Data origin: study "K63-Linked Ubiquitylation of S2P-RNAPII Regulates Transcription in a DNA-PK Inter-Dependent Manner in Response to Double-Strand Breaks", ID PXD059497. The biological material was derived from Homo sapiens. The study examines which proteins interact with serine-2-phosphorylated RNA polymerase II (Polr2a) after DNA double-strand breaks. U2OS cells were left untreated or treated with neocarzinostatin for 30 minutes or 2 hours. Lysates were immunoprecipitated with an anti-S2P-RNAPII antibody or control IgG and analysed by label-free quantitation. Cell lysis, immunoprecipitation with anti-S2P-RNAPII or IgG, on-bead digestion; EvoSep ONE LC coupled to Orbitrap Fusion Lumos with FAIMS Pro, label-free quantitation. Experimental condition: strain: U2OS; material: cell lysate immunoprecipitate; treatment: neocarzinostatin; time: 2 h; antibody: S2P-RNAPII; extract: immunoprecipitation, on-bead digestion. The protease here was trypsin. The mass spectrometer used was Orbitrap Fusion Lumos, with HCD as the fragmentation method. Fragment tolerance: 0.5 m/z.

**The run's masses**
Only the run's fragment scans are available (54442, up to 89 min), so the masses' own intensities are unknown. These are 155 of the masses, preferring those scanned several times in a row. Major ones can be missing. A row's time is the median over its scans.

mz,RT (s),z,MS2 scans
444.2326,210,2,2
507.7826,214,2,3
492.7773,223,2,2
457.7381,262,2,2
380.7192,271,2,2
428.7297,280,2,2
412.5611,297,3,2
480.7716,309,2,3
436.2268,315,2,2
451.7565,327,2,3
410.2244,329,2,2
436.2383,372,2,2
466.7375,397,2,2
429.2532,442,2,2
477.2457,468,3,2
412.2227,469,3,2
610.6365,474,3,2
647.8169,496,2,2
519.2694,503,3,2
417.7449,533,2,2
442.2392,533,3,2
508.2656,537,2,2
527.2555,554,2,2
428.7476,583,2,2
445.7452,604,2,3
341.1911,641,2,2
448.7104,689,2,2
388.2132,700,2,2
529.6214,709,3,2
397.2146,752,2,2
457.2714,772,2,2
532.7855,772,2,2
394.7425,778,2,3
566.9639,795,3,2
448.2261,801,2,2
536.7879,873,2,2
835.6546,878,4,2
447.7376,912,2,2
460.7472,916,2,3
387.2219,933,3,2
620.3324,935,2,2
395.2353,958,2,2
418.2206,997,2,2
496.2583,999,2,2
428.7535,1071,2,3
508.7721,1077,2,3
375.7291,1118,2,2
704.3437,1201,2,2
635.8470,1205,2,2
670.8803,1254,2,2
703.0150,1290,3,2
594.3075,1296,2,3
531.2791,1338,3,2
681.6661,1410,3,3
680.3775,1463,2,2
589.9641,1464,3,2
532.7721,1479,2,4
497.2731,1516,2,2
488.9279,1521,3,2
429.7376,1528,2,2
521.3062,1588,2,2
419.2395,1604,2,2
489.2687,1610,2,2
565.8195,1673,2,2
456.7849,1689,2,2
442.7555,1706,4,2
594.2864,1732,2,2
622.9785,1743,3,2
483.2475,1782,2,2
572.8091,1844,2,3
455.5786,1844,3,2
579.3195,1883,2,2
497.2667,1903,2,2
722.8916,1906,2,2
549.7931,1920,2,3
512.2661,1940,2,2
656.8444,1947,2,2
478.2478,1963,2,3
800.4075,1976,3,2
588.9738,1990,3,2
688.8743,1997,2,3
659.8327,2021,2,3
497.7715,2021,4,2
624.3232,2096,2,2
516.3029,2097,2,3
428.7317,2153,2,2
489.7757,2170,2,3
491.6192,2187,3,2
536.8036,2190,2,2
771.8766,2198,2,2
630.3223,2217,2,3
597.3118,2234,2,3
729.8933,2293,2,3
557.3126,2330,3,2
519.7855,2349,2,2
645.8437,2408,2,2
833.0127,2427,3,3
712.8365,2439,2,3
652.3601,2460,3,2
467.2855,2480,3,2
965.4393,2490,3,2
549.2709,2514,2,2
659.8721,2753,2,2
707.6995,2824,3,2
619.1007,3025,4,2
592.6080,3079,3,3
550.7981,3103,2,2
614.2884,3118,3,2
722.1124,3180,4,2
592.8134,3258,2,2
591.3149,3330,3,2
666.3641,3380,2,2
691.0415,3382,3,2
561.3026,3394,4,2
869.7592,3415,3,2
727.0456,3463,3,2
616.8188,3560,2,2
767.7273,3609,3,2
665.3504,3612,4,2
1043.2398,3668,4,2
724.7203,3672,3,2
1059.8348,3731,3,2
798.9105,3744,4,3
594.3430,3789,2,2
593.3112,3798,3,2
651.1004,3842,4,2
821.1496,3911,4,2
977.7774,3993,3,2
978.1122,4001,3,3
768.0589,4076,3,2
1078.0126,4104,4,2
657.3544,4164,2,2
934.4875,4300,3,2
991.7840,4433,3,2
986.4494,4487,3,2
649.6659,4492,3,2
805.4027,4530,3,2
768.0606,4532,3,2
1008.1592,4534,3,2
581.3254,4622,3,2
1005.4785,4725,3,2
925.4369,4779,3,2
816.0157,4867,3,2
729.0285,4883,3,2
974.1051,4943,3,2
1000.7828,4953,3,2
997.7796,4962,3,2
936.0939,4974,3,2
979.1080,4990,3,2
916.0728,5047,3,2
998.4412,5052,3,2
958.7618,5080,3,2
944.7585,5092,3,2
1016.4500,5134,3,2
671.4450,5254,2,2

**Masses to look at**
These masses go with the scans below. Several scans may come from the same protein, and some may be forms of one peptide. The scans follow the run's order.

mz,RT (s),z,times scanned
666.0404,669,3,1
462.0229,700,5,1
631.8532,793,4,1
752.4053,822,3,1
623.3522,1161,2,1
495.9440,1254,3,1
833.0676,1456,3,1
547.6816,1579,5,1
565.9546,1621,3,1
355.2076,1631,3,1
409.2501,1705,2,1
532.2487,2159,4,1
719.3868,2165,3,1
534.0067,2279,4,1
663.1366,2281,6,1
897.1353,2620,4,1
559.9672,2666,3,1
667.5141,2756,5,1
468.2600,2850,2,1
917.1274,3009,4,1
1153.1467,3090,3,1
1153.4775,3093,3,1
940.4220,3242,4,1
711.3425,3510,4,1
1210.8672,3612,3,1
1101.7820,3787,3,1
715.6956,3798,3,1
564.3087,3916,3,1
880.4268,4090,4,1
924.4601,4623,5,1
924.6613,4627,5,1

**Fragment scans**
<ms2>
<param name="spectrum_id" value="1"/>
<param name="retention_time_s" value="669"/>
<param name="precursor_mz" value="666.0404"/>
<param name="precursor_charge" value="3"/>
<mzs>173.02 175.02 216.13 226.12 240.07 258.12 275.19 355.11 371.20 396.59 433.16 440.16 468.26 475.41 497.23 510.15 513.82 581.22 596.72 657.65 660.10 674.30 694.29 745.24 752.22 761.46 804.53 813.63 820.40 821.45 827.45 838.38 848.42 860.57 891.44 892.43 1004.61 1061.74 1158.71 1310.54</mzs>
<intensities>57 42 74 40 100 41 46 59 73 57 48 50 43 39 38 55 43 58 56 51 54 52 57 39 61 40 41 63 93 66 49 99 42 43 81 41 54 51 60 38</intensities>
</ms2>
Proposed peptide: EKIKSDHPGISITDLSKK
Match confidence: 99%
Source protein: FACT complex subunit SSRP1 (SSRP1, Q08945)
Peak identities:
275.19: y2
475.41: y4
804.53: y7
891.44: y8
1004.61: y9
1061.74: y10
1158.71: y11
813.63: y15++
258.12: b2
371.20: b3
838.38: b7
468.26: b8++
497.23: b9++
596.72: b11++
761.46: b14++
820.40: b7-H2O
660.10: parent-H2O+++
892.43: y8 M+1

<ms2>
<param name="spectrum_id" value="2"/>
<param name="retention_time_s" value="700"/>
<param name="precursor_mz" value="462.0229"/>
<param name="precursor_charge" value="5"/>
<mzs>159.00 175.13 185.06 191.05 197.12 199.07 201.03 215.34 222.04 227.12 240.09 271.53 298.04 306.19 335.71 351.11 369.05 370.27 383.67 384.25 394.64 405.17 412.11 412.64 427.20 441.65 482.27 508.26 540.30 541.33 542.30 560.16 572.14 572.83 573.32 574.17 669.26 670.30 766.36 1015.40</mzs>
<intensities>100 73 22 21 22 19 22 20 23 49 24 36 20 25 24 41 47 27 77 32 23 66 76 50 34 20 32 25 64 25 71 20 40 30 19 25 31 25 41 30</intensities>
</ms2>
Proposed peptide: QKELEDAYWKDDDKHVMR
Match confidence: 90%
Source protein: Coiled-coil domain-containing protein 124 (CCDC124, Q96CT7)
Peak identities:
175.13: y1
306.19: y2
405.17: y3
542.30: y4
335.71: y5++
1015.40: y8
572.14: y9++
240.09: b2-NH3
482.27: b4-NH3
508.26: y8++ or b12+++
159.00: W immonium

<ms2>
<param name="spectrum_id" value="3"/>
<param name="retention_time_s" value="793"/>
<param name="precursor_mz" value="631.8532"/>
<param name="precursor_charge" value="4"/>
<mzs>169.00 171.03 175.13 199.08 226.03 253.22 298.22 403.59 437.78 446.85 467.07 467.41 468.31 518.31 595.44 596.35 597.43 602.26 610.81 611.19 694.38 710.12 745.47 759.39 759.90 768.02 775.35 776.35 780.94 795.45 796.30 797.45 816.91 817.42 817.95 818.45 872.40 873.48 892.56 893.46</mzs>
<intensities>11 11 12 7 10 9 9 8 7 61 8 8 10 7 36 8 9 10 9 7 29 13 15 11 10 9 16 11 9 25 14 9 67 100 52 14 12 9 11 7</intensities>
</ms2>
Proposed peptide: LRKLERPPETPTVDPTVKYER
Match confidence: 99%
Source protein: Chromodomain-helicase-DNA-binding protein 4 (CHD4, Q14839)
Peak identities:
175.13: y1
467.41: y3
595.44: y4
298.22: y4++
694.38: y5
795.45: y6
892.56: y7
446.85: y7++
768.02: y13++
610.81: b10++
710.12: b12++
817.42: b14++
437.78: y7-H2O++
253.22: b2-NH3
596.35: y4 M+1
796.30: y6 M+1

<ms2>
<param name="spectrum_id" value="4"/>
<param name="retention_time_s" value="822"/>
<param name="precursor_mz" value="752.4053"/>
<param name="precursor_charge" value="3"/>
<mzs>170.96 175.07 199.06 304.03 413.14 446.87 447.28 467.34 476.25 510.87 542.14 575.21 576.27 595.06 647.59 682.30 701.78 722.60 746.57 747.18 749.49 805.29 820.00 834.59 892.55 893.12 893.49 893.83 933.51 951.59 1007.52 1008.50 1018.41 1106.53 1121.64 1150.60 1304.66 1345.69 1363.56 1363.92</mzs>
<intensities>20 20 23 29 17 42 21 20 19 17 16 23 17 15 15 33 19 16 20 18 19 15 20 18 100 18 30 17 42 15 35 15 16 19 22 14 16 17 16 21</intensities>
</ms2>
Compared with scan 3, the neutral mass is about 269.19 Da lighter. The peaks in common include scan 3's y1, y3, y7 and y7++. Shifted by that mass, divided by the ion's charge: scan 3's b10++ to 476.25 (b8++ here), b12++ to 575.21 (b10++ here).
Proposed peptide: KLERPPETPTVDPTVKYER
Match confidence: 90%
Source protein: Chromodomain-helicase-DNA-binding protein 4 (CHD4, Q14839)
Peak identities:
175.07: y1
304.03: y2
467.34: y3
892.55: y7
446.87: y7++
1007.52: y8
1106.53: y9
1304.66: y11
951.59: b8
476.25: b8++
575.21: b10++
1363.92: b12
682.30: b12++
933.51: b8-H2O
1345.69: b12-H2O
746.57: parent-H2O+++
1008.50: y8 M+1

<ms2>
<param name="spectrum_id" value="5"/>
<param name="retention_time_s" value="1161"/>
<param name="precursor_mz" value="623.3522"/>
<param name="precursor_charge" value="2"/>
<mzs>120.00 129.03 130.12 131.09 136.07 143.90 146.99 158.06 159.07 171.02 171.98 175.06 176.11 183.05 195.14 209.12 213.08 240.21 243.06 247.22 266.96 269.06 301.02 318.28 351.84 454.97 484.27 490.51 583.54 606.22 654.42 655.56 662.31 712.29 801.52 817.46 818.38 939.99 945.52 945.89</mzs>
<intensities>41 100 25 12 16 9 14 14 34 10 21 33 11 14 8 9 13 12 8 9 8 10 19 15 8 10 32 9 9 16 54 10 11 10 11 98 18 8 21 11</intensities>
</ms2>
Proposed peptide: NGEKYAVPVLR
Match confidence: 99%
Source protein: Protein disulfide-isomerase A5 (PDIA5, Q14554)
Peak identities:
175.06: y1
484.27: y4
654.42: y6
817.46: y7
945.52: y8
171.98: b2
301.02: b3
158.06: y1-NH3
136.07: Y immonium
655.56: y6 M+1
818.38: y7 M+1

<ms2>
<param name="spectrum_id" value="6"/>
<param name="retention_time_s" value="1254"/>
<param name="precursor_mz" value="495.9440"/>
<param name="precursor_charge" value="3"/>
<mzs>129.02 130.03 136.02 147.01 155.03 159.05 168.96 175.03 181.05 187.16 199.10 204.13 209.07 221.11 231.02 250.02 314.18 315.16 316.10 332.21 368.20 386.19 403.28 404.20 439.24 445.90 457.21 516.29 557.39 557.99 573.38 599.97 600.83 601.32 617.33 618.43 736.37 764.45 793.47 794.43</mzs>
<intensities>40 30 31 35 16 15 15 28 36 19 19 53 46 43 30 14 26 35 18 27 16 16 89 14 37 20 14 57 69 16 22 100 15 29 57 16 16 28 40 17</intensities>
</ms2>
Proposed peptide: QQTNTLLNLVWR
Match confidence: 55%
Source protein: Ubiquitin-protein ligase E3C (UBE3C, Q15386), if the peptide is right
Peak identities:
175.03: y1
457.21: b8++ or y7++
573.38: y4 or b5
159.05: W immonium

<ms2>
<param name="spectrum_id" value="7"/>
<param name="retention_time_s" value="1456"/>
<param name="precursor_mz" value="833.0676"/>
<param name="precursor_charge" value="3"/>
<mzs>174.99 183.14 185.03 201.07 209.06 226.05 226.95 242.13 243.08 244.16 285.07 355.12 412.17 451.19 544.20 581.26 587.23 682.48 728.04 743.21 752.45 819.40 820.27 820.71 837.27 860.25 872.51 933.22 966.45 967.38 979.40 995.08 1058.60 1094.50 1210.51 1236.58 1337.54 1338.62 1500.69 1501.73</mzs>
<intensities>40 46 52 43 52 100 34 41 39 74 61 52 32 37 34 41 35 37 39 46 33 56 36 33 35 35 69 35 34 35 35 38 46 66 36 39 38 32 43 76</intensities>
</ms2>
Proposed peptide: DKKVELFHYQDGAFHTEYNR
Match confidence: 99%
Source protein: Protein disulfide-isomerase A5 (PDIA5, Q14554)
Peak identities:
174.99: y1
581.26: y4
682.48: y5
819.40: y6
966.45: y7
1094.50: y9
1337.54: y11
1500.69: y12
244.16: b2
820.27: y6 M+1
1338.62: y11 M+1

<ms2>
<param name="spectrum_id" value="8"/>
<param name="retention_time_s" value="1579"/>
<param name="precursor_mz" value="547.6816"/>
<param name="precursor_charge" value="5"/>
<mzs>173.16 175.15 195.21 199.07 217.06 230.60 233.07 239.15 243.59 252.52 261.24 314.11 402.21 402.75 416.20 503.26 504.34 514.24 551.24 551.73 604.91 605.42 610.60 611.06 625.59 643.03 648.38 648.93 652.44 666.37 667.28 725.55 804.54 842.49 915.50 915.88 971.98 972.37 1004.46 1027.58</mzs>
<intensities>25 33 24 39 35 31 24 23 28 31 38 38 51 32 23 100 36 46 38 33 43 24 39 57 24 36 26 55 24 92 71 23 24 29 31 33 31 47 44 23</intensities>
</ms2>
Proposed peptide: GHHTVFLLSEGRDIAPSNHYSLQR
Match confidence: 99%
Source protein: 2-hydroxyacylsphingosine 1-beta-galactosyltransferase (UGT8, Q16880)
Peak identities:
175.15: y1
416.20: y3
503.26: y4
666.37: y5
402.21: y6++
1004.46: y8
915.88: y16++
972.37: y17++
195.21: b2
217.06: b4++
725.55: b13++
314.11: b3-H2O
648.38: y5-H2O or y17+++
504.34: y4 M+1

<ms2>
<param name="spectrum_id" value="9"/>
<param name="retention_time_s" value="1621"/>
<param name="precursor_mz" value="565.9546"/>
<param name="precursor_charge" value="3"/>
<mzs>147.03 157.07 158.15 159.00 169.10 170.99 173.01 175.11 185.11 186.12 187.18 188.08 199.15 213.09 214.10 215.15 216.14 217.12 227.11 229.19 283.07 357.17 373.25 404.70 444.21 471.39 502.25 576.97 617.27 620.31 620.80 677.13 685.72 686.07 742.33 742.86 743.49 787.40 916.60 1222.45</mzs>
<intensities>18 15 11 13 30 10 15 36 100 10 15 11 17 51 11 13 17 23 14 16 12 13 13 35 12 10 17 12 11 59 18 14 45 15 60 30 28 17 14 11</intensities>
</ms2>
Proposed peptide: LVLMSATGDNERFSR
Match confidence: 99%
Source protein: ATP-dependent RNA helicase DHX30 (DHX30, Q7L2E3)
Peak identities:
175.11: y1
283.07: y4++
404.70: y6++
576.97: y10++
620.31: y11++
685.72: y12++
742.33: y13++
213.09: b2
229.19: b4++
502.25: b10++
157.07: y1-H2O
185.11: a2

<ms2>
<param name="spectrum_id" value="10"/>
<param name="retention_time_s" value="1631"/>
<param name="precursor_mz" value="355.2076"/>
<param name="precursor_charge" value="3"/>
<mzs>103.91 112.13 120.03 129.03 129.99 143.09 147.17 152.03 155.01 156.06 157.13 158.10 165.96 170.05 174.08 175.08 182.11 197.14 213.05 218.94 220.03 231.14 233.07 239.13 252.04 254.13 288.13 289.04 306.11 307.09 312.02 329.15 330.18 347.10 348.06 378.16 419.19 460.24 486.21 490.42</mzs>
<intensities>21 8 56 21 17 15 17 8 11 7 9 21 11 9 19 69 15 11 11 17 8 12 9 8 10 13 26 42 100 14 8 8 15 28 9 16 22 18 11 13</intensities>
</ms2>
Proposed peptide: KAFLNAIMR
Match confidence: 99%
Source protein: Chromodomain-helicase-DNA-binding protein 4 (CHD4, Q14839) (or a close relative)
Peak identities:
175.08: y1
306.11: y2
419.19: y3
347.10: b3
174.08: b3++
460.24: b4
158.10: y1-NH3
182.11: b2-H2O
329.15: b3-H2O
330.18: b3-NH3
288.13: y2-H2O or b5++
103.91: M immonium
120.03: F immonium

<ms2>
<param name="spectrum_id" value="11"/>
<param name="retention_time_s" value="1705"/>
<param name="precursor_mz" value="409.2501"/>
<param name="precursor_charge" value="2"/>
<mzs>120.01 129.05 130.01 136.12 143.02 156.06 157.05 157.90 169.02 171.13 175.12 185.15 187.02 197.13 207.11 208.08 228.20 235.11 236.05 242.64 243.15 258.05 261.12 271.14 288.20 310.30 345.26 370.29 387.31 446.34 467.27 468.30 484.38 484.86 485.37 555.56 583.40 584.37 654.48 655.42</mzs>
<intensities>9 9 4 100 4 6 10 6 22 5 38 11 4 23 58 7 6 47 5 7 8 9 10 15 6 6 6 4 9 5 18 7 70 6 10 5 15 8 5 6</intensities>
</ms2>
Relative to scan 5, the neutral mass is about 428.20 Da lighter. Recurring here: scan 5's y1, y4 and y6.
Proposed peptide: YAVPVLR
Match confidence: 99%
Source protein: Protein disulfide-isomerase A5 (PDIA5, Q14554)
Peak identities:
175.12: y1
288.20: y2
387.31: y3
484.38: y4
242.64: y4++
583.40: y5
654.48: y6
235.11: b2
157.05: y1-H2O
271.14: y2-NH3
370.29: y3-NH3
467.27: y4-NH3
207.11: a2
468.30: y4-NH3 M+1

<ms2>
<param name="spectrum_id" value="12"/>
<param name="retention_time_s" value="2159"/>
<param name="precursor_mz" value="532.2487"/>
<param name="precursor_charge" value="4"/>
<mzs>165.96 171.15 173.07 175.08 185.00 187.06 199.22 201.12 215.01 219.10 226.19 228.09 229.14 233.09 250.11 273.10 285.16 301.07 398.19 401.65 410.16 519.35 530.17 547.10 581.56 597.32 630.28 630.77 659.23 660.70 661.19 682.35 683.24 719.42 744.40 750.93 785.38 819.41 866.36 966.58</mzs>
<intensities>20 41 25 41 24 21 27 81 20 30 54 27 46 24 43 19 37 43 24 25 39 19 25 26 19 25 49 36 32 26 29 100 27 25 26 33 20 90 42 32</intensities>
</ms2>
Relative to scan 7, the neutral mass is about 371.22 Da lighter. Recurring here: scan 7's y1, y5, y6 and y7.
Proposed peptide: VELFHYQDGAFHTEYNR
Match confidence: 99%
Source protein: Protein disulfide-isomerase A5 (PDIA5, Q14554)
Peak identities:
175.08: y1
682.35: y5
819.41: y6
966.58: y7
519.35: y8++
750.93: y12++
229.14: b2
201.12: a2
683.24: y5 M+1

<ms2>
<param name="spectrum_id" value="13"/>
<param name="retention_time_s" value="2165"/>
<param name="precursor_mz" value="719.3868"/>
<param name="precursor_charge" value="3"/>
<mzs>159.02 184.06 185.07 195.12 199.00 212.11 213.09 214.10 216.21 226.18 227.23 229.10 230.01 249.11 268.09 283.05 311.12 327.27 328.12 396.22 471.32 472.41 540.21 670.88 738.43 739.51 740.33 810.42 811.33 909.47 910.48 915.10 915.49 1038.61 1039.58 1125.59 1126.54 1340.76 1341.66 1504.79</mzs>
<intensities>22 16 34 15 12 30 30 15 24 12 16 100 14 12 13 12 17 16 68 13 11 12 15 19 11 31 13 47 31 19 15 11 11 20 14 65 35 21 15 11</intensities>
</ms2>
Proposed peptide: NNVLVLYSKSEVAAENHLR
Match confidence: 99%
Source protein: Protein disulfide-isomerase A5 (PDIA5, Q14554)
Peak identities:
739.51: y6
810.42: y7
909.47: y8
1038.61: y9
1125.59: y10
1340.76: y12
670.88: y12++
915.49: y16++
229.10: b2
328.12: b3
327.27: b6++
212.11: b2-NH3
311.12: b3-NH3
740.33: y6 M+1
811.33: y7 M+1
1039.58: y9 M+1
1126.54: y10 M+1
1341.66: y12 M+1

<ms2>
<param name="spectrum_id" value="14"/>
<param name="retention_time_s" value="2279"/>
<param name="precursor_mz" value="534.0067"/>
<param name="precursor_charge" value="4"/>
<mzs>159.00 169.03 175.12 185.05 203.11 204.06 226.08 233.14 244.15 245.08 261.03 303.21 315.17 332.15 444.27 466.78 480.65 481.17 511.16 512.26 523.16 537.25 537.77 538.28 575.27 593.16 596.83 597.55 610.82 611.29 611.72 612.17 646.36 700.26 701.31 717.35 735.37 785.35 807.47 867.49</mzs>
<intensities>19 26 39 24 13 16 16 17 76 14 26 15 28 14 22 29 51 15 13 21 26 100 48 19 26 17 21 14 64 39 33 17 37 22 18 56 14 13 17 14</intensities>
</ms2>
Proposed peptide: KC[Carbamidomethyl]C[Carbamidomethyl]NHPYLFPVAAMEAPK
Match confidence: 99%
Source protein: Chromodomain-helicase-DNA-binding protein 4 (CHD4, Q14839)
Peak identities:
244.15: y2
315.17: y3
444.27: y4
575.27: y5
646.36: y6
717.35: y7
700.26: b5
480.65: b7++
537.25: b8++
610.82: b9++
735.37: b12-H2O++
261.03: a2

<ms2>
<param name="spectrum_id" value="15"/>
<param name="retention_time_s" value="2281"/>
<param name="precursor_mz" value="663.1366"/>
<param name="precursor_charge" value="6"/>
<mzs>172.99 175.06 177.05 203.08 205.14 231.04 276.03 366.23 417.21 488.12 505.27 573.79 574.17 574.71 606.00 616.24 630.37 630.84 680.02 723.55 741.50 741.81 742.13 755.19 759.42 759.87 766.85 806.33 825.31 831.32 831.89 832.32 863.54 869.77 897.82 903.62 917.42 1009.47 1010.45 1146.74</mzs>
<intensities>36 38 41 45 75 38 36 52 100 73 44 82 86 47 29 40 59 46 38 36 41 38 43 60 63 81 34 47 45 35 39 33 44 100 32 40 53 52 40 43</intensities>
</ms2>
Proposed peptide: FGTEELFKDEATDGGGDNKEGEDSSVIHYDDKAIER
Match confidence: 90%
Source protein: Chromodomain-helicase-DNA-binding protein 4 (CHD4, Q14839)
Peak identities:
175.06: y1
417.21: y3
488.12: y4
616.24: y5
1009.47: y8
1146.74: y9
680.02: y11++
723.55: y12++
831.32: y23+++
869.77: y24+++
205.14: b2
177.05: a2
1010.45: y8 M+1

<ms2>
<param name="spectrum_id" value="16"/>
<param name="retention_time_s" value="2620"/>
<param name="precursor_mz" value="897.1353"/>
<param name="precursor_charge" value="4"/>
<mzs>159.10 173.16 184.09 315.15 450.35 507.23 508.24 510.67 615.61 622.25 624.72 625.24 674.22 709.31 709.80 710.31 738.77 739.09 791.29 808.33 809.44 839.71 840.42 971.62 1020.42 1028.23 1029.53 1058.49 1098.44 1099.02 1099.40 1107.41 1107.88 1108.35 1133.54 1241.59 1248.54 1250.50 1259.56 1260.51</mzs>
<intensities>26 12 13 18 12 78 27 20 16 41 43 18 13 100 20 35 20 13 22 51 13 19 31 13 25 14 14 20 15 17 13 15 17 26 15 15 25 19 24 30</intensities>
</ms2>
Proposed peptide: KRSSSEDDDLDVESDFDDASINSYSVSDGSTSR
Match confidence: 99%
Source protein: Chromodomain-helicase-DNA-binding protein 4 (CHD4, Q14839)
Peak identities:
450.35: y4
507.23: y5
622.25: y6
709.31: y7
808.33: y8
1058.49: y10
1259.56: y12
1020.42: b9
510.67: b9++
1133.54: b10
1248.54: b11
624.72: b11++
674.22: b12++
839.71: b15++
1028.23: b18++
709.80: b19+++
1107.88: b20++
791.29: y8-NH3
1241.59: y12-H2O
1098.44: b20-H2O++
738.77: b13++ or b20+++
508.24: y5 M+1
809.44: y8 M+1

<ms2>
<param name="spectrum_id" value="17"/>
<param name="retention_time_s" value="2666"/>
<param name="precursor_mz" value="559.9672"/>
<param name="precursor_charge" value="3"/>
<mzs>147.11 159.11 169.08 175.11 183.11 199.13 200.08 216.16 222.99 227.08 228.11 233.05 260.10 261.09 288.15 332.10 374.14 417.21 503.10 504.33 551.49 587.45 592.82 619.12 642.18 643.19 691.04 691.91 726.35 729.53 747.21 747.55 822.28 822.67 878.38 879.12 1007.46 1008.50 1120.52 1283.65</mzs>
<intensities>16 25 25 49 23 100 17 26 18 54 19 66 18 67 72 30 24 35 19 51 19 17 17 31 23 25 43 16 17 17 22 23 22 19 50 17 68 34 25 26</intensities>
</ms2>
Proposed peptide: ILAPYLEMKDSEIR
Match confidence: 99%
Source protein: THO complex subunit 1 (THOC1, Q96FV9)
Peak identities:
175.11: y1
288.15: y2
417.21: y3
619.12: y5
747.55: y6
878.38: y7
1007.46: y8
1120.52: y9
1283.65: y10
642.18: y10++
691.04: y11++
726.35: y12++
227.08: b2
199.13: a2
374.14: y6++ or y9+++
504.33: y4 or y8++
1008.50: y8 M+1

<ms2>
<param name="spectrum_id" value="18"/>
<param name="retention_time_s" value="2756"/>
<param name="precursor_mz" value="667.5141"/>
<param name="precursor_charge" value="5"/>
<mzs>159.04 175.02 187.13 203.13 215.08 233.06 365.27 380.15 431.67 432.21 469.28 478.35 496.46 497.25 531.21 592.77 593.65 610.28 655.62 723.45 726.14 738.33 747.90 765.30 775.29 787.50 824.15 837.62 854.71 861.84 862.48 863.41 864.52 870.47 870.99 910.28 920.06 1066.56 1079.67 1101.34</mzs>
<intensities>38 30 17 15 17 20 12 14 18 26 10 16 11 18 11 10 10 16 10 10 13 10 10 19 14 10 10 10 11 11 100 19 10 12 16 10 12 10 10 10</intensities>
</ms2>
Proposed peptide: MVEHILNTEENWNSWKNEGC[Carbamidomethyl]PSFVKER
Match confidence: 99%
Source protein: THO complex subunit 1 (THOC1, Q96FV9)
Peak identities:
175.02: y1
432.21: y3
531.21: y4
765.30: y6
862.48: y7
431.67: y7++
1079.67: y9
497.25: b4
610.28: b5
723.45: b6
203.13: a2
159.04: W immonium
863.41: y7 M+1

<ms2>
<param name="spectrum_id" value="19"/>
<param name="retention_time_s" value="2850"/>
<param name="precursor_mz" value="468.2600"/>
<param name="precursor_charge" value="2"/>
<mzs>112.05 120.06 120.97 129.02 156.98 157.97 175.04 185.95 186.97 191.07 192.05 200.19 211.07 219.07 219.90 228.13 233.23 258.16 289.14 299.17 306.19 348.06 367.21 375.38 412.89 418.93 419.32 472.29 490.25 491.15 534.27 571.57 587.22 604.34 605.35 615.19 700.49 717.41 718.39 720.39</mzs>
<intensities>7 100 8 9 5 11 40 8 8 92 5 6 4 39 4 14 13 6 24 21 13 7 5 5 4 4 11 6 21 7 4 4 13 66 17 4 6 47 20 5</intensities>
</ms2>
Against scan 10, the neutral mass is about 128.10 Da lighter. Shared peaks include that scan's y1, y2 and y3. Shifted by that mass: that scan's b3 to 219.07 (b2 here).
Proposed peptide: AFLNAIMR
Match confidence: 99%
Source protein: Chromodomain-helicase-DNA-binding protein 4 (CHD4, Q14839) (or a close relative)
Peak identities:
175.04: y1
306.19: y2
419.32: y3
490.25: y4
604.34: y5
717.41: y6
219.07: b2
289.14: y2-NH3
472.29: y4-H2O
587.22: y5-NH3
191.07: a2
120.06: F immonium
491.15: y4 M+1
605.35: y5 M+1
718.39: y6 M+1

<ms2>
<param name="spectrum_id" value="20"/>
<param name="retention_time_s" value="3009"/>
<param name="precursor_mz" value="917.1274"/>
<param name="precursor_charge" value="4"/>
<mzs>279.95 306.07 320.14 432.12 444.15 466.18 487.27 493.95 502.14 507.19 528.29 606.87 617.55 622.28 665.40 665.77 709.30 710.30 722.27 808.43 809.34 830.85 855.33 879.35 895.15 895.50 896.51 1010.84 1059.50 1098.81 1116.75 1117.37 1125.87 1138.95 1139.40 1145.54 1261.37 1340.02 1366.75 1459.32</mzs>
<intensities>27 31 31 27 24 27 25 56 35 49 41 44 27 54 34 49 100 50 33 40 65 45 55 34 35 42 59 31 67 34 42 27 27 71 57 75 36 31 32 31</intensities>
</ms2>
Proposed peptide: KRSS[Phospho]SEDDDLDVESDFDDASINSYSVSDGSTSR
Match confidence: 30%
Runners-up: KRSSS[Phospho]EDDDLDVESDFDDASINSYSVSDGSTSR (prob. 25%); KRS[Phospho]SSEDDDLDVESDFDDASINSYSVSDGSTSR (prob. 25%)
Source protein: Chromodomain-helicase-DNA-binding protein 4 (CHD4, Q14839)
Peak identities under the best match:
507.19: y5
622.28: y6
709.30: y7
808.43: y8
895.50: y9
1145.54: y11
1010.84: b17++
1261.37: b22++
432.12: y4-H2O
528.29: b5-H3PO4
444.15: b8-H3PO4++
830.85: b15-H3PO4++
1098.81: b20-H3PO4++
710.30: y7 M+1

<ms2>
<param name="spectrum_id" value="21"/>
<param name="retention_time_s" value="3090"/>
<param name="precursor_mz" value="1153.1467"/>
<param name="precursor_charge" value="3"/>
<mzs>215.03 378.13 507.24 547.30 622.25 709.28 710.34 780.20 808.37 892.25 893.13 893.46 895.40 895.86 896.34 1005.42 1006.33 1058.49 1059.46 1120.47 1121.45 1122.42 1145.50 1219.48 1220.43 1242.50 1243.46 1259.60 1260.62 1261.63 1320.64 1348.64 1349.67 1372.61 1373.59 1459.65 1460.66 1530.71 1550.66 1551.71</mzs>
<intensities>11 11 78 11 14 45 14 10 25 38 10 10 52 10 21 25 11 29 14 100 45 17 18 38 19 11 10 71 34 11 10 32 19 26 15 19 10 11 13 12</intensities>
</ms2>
Against scan 16, the neutral mass is about 128.09 Da lighter. Recurring here: scan 16's y5, y6, y7, y8, y10 and y12. Shifted by that mass: that scan's b9 to 892.25 (b8 here), b10 to 1005.42 (b9 here), b11 to 1120.47 (b10 here).
Proposed peptide: RSSSEDDDLDVESDFDDASINSYSVSDGSTSR
Match confidence: 99%
Source protein: Chromodomain-helicase-DNA-binding protein 4 (CHD4, Q14839)
Peak identities:
507.24: y5
622.25: y6
709.28: y7
808.37: y8
895.40: y9
1058.49: y10
1145.50: y11
1259.60: y12
1372.61: y13
1459.65: y14
1530.71: y15
547.30: b5
892.25: b8
1005.42: b9
1120.47: b10
1219.48: b11
1348.64: b12
1550.66: b14
1242.50: y12-NH3
1320.64: a12
710.34: y7 M+1
893.13: b8 M+1
1006.33: b9 M+1
1059.46: y10 M+1
1121.45: b10 M+1
1220.43: b11 M+1
1243.46: y12-NH3 M+1
1260.62: y12 M+1
1349.67: b12 M+1
1373.59: y13 M+1
1460.66: y14 M+1
1551.71: b14 M+1

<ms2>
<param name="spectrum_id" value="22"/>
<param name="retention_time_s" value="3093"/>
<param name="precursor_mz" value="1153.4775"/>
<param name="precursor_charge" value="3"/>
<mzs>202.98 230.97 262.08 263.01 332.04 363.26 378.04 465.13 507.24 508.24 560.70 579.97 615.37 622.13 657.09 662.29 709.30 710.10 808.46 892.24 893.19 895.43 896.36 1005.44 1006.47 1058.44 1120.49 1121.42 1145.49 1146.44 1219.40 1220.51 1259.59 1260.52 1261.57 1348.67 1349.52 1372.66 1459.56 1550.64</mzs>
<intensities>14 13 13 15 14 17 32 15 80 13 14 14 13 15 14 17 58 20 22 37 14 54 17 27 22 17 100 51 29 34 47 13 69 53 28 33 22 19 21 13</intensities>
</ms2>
Proposed peptide: RSSSEDDDLDVESDFDDASINSYSVSDGSTSR at M+1
Match confidence: 75%
Source protein: Chromodomain-helicase-DNA-binding protein 4 (CHD4, Q14839), if the peptide is right
Peak identities:
262.08: y2
363.26: y3
507.24: y5
709.30: y7
808.46: y8
895.43: y9
1058.44: y10
1145.49: y11
1259.59: y12
1372.66: y13
1459.56: y14
662.29: b6
332.04: b6++
892.24: b8
1005.44: b9
1120.49: b10
560.70: b10++
1219.40: b11
1348.67: b12
1550.64: b14
508.24: y5 M+1
710.10: y7 M+1
893.19: b8 M+1
896.36: y9 M+1
1006.47: b9 M+1
1121.42: b10 M+1
1220.51: b11 M+1
1260.52: y12 M+1
1349.52: b12 M+1

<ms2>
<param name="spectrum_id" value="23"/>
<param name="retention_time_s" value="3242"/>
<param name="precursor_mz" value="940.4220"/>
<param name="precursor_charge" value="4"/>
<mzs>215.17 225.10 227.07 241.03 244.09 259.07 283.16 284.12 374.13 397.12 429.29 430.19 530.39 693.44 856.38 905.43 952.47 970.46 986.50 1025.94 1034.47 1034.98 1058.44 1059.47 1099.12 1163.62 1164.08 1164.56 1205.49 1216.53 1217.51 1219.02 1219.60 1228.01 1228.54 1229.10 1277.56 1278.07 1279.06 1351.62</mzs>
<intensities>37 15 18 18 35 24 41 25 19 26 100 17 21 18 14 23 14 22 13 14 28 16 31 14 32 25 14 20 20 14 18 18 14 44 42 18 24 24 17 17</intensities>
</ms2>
Proposed peptide: Q[Deamidated]LGDSSGEGPEFVEEEEEVALRSDSEGSDYTPGKK
Match confidence: 55%
Runners-up: QLGDSSGEGPEFVEEEEEVALR[Deamidated]SDSEGSDYTPGKK (prob. 5%)
Source protein: Chromodomain-helicase-DNA-binding protein 4 (CHD4, Q14839), if the peptide is right
Peak identities under the best match:
429.29: y4
530.39: y5
693.44: y6
952.47: y9
905.43: y17++
1034.47: y19++
1099.12: y20++
1163.62: y21++
1228.01: y22++
1278.07: y23++
1351.62: y24++
1058.44: b11
1205.49: b12
1219.02: y22-H2O++
225.10: b2-H2O
283.16: b3-NH3
397.12: b4-H2O
215.17: a2
970.46: y18++ or y26-H2O+++
430.19: y4 M+1
1059.47: b11 M+1

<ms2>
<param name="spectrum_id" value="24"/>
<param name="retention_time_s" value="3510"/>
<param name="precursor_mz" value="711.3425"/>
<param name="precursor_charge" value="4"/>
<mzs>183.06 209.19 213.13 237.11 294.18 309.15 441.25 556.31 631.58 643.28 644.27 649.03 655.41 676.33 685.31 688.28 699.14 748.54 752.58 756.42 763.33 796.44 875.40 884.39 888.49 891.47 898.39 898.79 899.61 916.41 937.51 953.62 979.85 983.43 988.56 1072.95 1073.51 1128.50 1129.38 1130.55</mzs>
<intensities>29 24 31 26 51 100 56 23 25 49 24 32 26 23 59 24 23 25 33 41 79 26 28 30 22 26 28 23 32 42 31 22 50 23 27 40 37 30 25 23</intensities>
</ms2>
Proposed peptide: NGHVYKYDGFRESEFEKLSDFFK
Match confidence: 90%
Source protein: FACT complex subunit SSRP1 (SSRP1, Q08945)
Peak identities:
294.18: y2
441.25: y3
556.31: y4
643.28: y5
756.42: y6
884.39: y7
1072.95: y17++
891.47: y21+++
309.15: b3
979.85: b16++
763.33: b19+++
899.61: b22+++
644.27: y5 M+1

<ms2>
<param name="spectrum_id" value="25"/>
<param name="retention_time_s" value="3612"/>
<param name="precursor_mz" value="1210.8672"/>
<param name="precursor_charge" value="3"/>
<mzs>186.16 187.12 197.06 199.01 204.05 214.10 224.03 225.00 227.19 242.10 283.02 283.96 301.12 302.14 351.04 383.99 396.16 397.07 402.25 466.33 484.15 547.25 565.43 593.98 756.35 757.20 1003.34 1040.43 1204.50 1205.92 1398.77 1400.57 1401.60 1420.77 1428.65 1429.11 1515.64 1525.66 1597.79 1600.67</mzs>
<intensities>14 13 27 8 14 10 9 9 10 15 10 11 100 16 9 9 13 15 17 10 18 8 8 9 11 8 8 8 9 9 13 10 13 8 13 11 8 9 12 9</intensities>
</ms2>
Proposed peptide: QLGDSSGEGPEFVEEEEEVALRSDSEGSDYTPGK at M+1
Match confidence: 90%
Source protein: Chromodomain-helicase-DNA-binding protein 4 (CHD4, Q14839)
Peak identities:
204.05: y2
301.12: y3
402.25: y4
565.43: y5
1040.43: y10
1398.77: y13
1400.57: y25++
1428.65: y26++
242.10: b2
1204.50: b12
186.16: y2-H2O
547.25: y5-H2O
224.03: b2-H2O
396.16: b4-H2O
397.07: b4-NH3
484.15: b5-NH3
214.10: a2
283.02: y5++ or y3-H2O
756.35: y14++ or b8-H2O

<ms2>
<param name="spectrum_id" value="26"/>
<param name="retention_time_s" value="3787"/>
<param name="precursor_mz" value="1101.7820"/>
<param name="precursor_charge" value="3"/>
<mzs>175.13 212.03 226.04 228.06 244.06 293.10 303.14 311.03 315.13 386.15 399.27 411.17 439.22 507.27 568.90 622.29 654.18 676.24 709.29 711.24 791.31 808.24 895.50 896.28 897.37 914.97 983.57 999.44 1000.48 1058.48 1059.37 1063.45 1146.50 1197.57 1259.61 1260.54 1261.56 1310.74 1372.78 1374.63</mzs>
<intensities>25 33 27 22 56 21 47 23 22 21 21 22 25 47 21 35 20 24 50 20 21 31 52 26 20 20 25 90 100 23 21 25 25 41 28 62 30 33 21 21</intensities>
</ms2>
Proposed peptide: SSSEDDDLDVESDFDDASINSYSVSDGSTSR at M+2
Match confidence: 90%
Source protein: Chromodomain-helicase-DNA-binding protein 4 (CHD4, Q14839)
Peak identities:
507.27: y5
622.29: y6
709.29: y7
808.24: y8
895.50: y9
1058.48: y10
1259.61: y12
1372.78: y13
1063.45: b10
791.31: y8-NH3
244.06: b3-H2O
175.13: y1 or b2

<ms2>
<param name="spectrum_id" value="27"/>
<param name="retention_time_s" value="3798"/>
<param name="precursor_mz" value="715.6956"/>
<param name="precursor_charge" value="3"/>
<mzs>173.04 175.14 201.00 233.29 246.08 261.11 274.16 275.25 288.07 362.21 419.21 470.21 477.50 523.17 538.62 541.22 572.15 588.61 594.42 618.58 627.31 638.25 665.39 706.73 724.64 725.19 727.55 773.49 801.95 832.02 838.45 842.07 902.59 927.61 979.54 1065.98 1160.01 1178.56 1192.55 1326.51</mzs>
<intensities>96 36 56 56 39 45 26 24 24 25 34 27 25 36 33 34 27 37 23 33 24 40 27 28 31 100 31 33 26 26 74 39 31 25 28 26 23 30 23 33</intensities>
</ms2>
Proposed peptide: FLTSEKLMDLQLSDSNFR at M+1
Match confidence: 99%
Source protein: THO complex subunit 1 (THOC1, Q96FV9)
Peak identities:
175.14: y1
523.17: y4
638.25: y5
725.19: y6
838.45: y7
261.11: b2
362.21: b3
1178.56: b10
233.29: a2

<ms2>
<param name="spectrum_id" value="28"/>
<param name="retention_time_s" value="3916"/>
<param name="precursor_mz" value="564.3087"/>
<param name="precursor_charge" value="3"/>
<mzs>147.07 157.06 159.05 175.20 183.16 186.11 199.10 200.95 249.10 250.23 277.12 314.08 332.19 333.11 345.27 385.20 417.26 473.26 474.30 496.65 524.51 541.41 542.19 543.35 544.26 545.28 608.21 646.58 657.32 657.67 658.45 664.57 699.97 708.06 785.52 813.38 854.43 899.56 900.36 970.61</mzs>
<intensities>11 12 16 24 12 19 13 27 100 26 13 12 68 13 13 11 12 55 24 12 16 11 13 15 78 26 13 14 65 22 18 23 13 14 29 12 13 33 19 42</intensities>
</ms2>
Proposed peptide: YLSEDIANKLAGALGR
Match confidence: 99%
Source protein: 2-hydroxyacylsphingosine 1-beta-galactosyltransferase (UGT8, Q16880)
Peak identities:
175.20: y1
345.27: y3
473.26: y5
544.26: y6
657.32: y7
785.52: y8
899.56: y9
970.61: y10
664.57: y13++
708.06: y14++
277.12: b2
608.21: b5
157.06: y1-H2O
249.10: a2
474.30: y5 M+1
545.28: y6 M+1
900.36: y9 M+1

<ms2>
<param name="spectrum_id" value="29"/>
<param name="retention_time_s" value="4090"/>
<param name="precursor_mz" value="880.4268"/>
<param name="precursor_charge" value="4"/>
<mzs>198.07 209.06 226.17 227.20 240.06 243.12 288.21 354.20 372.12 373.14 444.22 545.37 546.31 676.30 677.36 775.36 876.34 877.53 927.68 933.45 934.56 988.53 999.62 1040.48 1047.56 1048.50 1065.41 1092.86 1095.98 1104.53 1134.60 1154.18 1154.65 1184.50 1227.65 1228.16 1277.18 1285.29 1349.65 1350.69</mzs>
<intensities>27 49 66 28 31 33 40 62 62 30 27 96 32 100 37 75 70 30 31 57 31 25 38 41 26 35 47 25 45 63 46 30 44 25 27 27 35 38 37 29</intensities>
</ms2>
Proposed peptide: NKEQGTYEDFVEGLRVFDKESNGTVMGAELR
Match confidence: 99%
Source protein: Myosin light chain 4 (MYL4, P12829)
Peak identities:
288.21: y2
209.06: y3++
545.37: y5
676.30: y6
775.36: y7
876.34: y8
933.45: y9
1047.56: y10
1134.60: y11
1040.48: y19++
1104.53: y20++
1154.18: y21++
1285.29: y23++
1349.65: y24++
988.53: y26+++
1092.86: y29+++
243.12: b2
372.12: b3
1065.41: b9
1227.65: y22++ or b21-H2O++
546.31: y5 M+1
677.36: y6 M+1
877.53: y8 M+1
934.56: y9 M+1

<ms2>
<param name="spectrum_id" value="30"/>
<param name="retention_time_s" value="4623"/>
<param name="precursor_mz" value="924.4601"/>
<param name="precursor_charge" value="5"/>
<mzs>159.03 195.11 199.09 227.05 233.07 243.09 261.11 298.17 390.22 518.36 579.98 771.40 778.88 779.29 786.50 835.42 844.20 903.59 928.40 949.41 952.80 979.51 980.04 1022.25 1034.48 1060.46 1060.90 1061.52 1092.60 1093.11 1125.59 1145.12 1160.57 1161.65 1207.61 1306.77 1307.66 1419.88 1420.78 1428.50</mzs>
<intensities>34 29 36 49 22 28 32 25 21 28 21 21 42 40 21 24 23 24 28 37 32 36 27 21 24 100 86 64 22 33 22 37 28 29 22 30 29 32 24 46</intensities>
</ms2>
Proposed peptide: FLEWMQNPEAPPPPEPTWEEQQTSVLHLVGDNFRETLKK
Match confidence: 90%
Source protein: Protein disulfide-isomerase A5 (PDIA5, Q14554)
Peak identities:
518.36: y8++
1207.61: y10
1306.77: y11
1419.88: y12
778.88: y13++
928.40: y16++
1428.50: y24++
952.80: y24+++
1060.46: y27+++
1092.60: y28+++
261.11: b2
390.22: b3
835.42: b6
949.41: b7
903.59: y7-H2O
243.09: b2-H2O
233.07: a2
159.03: W immonium
1307.66: y11 M+1
1420.78: y12 M+1

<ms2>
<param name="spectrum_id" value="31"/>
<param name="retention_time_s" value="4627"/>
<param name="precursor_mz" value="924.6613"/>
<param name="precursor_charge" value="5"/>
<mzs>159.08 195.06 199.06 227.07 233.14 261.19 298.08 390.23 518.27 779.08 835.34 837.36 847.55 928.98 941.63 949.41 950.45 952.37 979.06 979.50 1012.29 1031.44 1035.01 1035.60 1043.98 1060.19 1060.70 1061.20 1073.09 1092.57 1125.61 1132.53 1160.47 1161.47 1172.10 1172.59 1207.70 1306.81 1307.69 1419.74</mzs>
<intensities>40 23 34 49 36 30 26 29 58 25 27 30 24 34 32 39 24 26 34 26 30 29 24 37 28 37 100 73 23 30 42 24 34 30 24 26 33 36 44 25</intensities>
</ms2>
Proposed peptide: FLEWMQNPEAPPPPEPTWEEQQTSVLHLVGDNFRETLKK at M+1
Match confidence: 85%
Source protein: Protein disulfide-isomerase A5 (PDIA5, Q14554)
Peak identities:
1035.60: y8
518.27: y8++
1207.70: y10
1306.81: y11
1419.74: y12
779.08: y13++
979.06: y17++
1172.10: y20++
1060.19: y27+++
1092.57: y28+++
261.19: b2
390.23: b3
835.34: b6
949.41: b7
233.14: a2
159.08: W immonium
950.45: b7 M+1

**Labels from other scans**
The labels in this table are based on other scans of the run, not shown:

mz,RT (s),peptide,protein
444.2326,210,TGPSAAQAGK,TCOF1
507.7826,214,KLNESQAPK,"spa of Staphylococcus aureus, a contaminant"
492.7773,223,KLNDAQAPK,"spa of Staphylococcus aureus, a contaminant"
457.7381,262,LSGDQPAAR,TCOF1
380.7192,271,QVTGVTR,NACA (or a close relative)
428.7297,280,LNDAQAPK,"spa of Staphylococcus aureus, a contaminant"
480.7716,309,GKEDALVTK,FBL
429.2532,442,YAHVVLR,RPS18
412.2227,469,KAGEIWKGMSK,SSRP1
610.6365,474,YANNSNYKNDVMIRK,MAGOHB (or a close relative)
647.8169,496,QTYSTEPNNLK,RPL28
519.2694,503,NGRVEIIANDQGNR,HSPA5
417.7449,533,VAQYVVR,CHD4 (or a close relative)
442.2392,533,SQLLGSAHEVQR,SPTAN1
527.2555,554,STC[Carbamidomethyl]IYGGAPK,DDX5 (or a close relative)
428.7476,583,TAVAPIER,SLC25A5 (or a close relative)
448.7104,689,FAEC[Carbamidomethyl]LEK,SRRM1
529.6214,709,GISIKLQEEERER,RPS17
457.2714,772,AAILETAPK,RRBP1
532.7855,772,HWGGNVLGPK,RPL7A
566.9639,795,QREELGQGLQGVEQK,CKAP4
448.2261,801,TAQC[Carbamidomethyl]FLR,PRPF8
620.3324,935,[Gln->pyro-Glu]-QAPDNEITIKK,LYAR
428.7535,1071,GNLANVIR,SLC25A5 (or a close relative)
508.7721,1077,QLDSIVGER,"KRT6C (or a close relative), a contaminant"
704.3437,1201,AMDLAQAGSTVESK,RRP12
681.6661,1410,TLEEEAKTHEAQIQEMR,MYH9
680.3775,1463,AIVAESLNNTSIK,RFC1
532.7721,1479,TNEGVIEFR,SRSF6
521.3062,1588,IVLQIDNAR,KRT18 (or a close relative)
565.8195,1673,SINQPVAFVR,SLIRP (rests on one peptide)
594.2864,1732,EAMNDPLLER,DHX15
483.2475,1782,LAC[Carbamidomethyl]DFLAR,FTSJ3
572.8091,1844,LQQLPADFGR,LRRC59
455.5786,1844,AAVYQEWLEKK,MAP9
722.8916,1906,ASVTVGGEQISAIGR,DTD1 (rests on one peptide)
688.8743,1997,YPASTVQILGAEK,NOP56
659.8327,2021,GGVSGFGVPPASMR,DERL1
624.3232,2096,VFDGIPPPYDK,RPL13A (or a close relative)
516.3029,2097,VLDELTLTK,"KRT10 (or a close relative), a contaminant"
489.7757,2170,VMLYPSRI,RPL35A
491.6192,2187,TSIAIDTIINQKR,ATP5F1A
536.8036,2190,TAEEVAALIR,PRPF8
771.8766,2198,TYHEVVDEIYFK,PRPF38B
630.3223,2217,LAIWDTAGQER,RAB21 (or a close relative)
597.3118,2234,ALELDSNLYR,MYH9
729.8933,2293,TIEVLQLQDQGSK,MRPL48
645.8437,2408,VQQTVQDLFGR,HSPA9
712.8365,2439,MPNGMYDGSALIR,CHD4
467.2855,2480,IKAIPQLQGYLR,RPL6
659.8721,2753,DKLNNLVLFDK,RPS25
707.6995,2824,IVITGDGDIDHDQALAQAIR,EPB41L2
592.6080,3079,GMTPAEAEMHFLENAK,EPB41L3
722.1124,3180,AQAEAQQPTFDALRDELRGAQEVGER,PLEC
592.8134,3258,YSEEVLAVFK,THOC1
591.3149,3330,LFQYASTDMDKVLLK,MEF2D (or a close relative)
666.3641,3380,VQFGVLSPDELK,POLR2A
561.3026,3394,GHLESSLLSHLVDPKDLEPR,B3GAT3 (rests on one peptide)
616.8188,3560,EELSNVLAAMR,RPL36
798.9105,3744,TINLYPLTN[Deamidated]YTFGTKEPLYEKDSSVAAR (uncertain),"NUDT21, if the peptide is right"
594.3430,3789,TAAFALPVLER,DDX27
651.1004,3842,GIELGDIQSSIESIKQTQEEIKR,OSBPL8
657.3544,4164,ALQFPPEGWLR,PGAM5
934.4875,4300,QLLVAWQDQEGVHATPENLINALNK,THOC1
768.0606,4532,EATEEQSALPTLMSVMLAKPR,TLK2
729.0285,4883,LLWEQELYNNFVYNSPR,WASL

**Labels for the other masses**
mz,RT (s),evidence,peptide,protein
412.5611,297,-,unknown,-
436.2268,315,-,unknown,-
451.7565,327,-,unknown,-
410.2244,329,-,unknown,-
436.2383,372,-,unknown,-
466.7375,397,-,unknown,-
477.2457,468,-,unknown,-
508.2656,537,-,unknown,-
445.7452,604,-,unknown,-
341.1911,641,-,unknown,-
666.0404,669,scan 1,EKIKSDHPGISITDLSKK,SSRP1
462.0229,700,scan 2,QKELEDAYWKDDDKHVMR,CCDC124
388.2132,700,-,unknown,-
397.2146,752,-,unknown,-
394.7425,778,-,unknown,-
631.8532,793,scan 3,LRKLERPPETPTVDPTVKYER,CHD4
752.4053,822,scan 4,KLERPPETPTVDPTVKYER,CHD4
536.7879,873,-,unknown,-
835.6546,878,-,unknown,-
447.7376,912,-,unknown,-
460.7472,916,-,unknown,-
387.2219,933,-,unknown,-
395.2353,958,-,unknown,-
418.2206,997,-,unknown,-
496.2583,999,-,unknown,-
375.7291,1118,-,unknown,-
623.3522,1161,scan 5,NGEKYAVPVLR,PDIA5
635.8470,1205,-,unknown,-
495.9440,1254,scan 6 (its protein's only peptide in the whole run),QQTNTLLNLVWR (uncertain),"UBE3C, if the peptide is right (rests on one peptide)"
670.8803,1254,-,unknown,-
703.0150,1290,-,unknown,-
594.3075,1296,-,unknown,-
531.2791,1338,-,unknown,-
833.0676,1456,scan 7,DKKVELFHYQDGAFHTEYNR,PDIA5
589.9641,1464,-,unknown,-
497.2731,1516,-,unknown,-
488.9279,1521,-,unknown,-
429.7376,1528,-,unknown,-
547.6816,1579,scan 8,GHHTVFLLSEGRDIAPSNHYSLQR,UGT8
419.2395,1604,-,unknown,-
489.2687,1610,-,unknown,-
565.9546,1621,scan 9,LVLMSATGDNERFSR,DHX30
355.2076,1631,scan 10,KAFLNAIMR,CHD4 (or a close relative)
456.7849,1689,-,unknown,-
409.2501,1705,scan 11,YAVPVLR,PDIA5
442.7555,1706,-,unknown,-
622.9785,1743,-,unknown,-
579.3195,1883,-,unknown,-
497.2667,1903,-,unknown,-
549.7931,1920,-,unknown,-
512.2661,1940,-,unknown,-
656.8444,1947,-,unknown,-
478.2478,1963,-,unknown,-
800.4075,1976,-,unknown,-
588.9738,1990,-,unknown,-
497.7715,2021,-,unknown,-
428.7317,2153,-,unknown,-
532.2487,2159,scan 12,VELFHYQDGAFHTEYNR,PDIA5
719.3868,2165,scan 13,NNVLVLYSKSEVAAENHLR,PDIA5
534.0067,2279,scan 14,KC[Carbamidomethyl]C[Carbamidomethyl]NHPYLFPVAAMEAPK,CHD4
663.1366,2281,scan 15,FGTEELFKDEATDGGGDNKEGEDSSVIHYDDKAIER,CHD4
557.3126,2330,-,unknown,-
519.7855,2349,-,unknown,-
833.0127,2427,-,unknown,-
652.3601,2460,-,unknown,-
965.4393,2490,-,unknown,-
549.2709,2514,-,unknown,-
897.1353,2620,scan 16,KRSSSEDDDLDVESDFDDASINSYSVSDGSTSR,CHD4
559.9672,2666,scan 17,ILAPYLEMKDSEIR,THOC1
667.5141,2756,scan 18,MVEHILNTEENWNSWKNEGC[Carbamidomethyl]PSFVKER,THOC1
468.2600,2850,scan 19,AFLNAIMR,CHD4 (or a close relative)
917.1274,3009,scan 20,KRSS[Phospho]SEDDDLDVESDFDDASINSYSVSDGSTSR (site uncertain),CHD4
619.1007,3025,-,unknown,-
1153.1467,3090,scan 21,RSSSEDDDLDVESDFDDASINSYSVSDGSTSR,CHD4
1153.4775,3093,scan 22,RSSSEDDDLDVESDFDDASINSYSVSDGSTSR at M+1 (uncertain),"CHD4, if the peptide is right"
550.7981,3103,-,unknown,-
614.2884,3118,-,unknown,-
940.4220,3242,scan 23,Q[Deamidated]LGDSSGEGPEFVEEEEEVALRSDSEGSDYTPGKK (uncertain),"CHD4, if the peptide is right"
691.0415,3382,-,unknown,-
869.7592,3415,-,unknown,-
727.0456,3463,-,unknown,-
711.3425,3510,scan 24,NGHVYKYDGFRESEFEKLSDFFK,SSRP1
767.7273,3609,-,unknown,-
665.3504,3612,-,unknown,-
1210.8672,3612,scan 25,QLGDSSGEGPEFVEEEEEVALRSDSEGSDYTPGK at M+1,CHD4
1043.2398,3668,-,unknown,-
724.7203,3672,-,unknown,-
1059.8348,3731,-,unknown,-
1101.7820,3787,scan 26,SSSEDDDLDVESDFDDASINSYSVSDGSTSR at M+2,CHD4
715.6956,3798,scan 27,FLTSEKLMDLQLSDSNFR at M+1,THOC1
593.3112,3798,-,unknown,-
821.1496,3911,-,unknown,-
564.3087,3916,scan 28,YLSEDIANKLAGALGR,UGT8
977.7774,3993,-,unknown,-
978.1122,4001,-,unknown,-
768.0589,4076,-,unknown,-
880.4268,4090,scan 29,NKEQGTYEDFVEGLRVFDKESNGTVMGAELR,MYL4
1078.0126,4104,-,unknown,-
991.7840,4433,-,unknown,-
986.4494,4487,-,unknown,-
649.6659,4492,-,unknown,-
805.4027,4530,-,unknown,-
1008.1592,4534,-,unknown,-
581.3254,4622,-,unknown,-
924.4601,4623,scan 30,FLEWMQNPEAPPPPEPTWEEQQTSVLHLVGDNFRETLKK,PDIA5
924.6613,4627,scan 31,FLEWMQNPEAPPPPEPTWEEQQTSVLHLVGDNFRETLKK at M+1,PDIA5
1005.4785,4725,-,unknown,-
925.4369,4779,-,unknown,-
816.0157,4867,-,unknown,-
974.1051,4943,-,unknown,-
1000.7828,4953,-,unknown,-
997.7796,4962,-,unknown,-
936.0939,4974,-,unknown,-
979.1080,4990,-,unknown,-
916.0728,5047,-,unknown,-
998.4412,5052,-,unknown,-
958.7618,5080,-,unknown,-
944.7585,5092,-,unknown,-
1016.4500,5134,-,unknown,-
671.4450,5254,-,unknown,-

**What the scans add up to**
- Scans 1 and 24: 2 peptides of FACT complex subunit SSRP1 (SSRP1, Q08945). These scans cover residues 68-90 and 563-580 of its 709 residues.
- Scans 3, 4, 10, 14, 15, 16, 19, 20, 21, 25 and 26: 10 peptides of Chromodomain-helicase-DNA-binding protein 4 (CHD4, Q14839). These scans cover residues 81-114, 306-338, 694-714, 1017-1034, 1221-1256 and 1422-1430 of its 1912 residues. 2 of the peptides could also come from a close relative. Scans 22 and 23 may belong here too.
- Scans 5, 7, 11, 12, 13, 30 and 31: 6 peptides of Protein disulfide-isomerase A5 (PDIA5, Q14554). These scans cover residues 47-65, 105-124, 360-370 and 375-413 of its 519 residues.
- Scans 8 and 28: 2 peptides of 2-hydroxyacylsphingosine 1-beta-galactosyltransferase (UGT8, Q16880). These scans cover residues 49-72 and 299-314 of its 541 residues.
- Scans 17, 18 and 27: 3 peptides of THO complex subunit 1 (THOC1, Q96FV9). These scans cover residues 301-318, 377-403 and 587-600 of its 657 residues.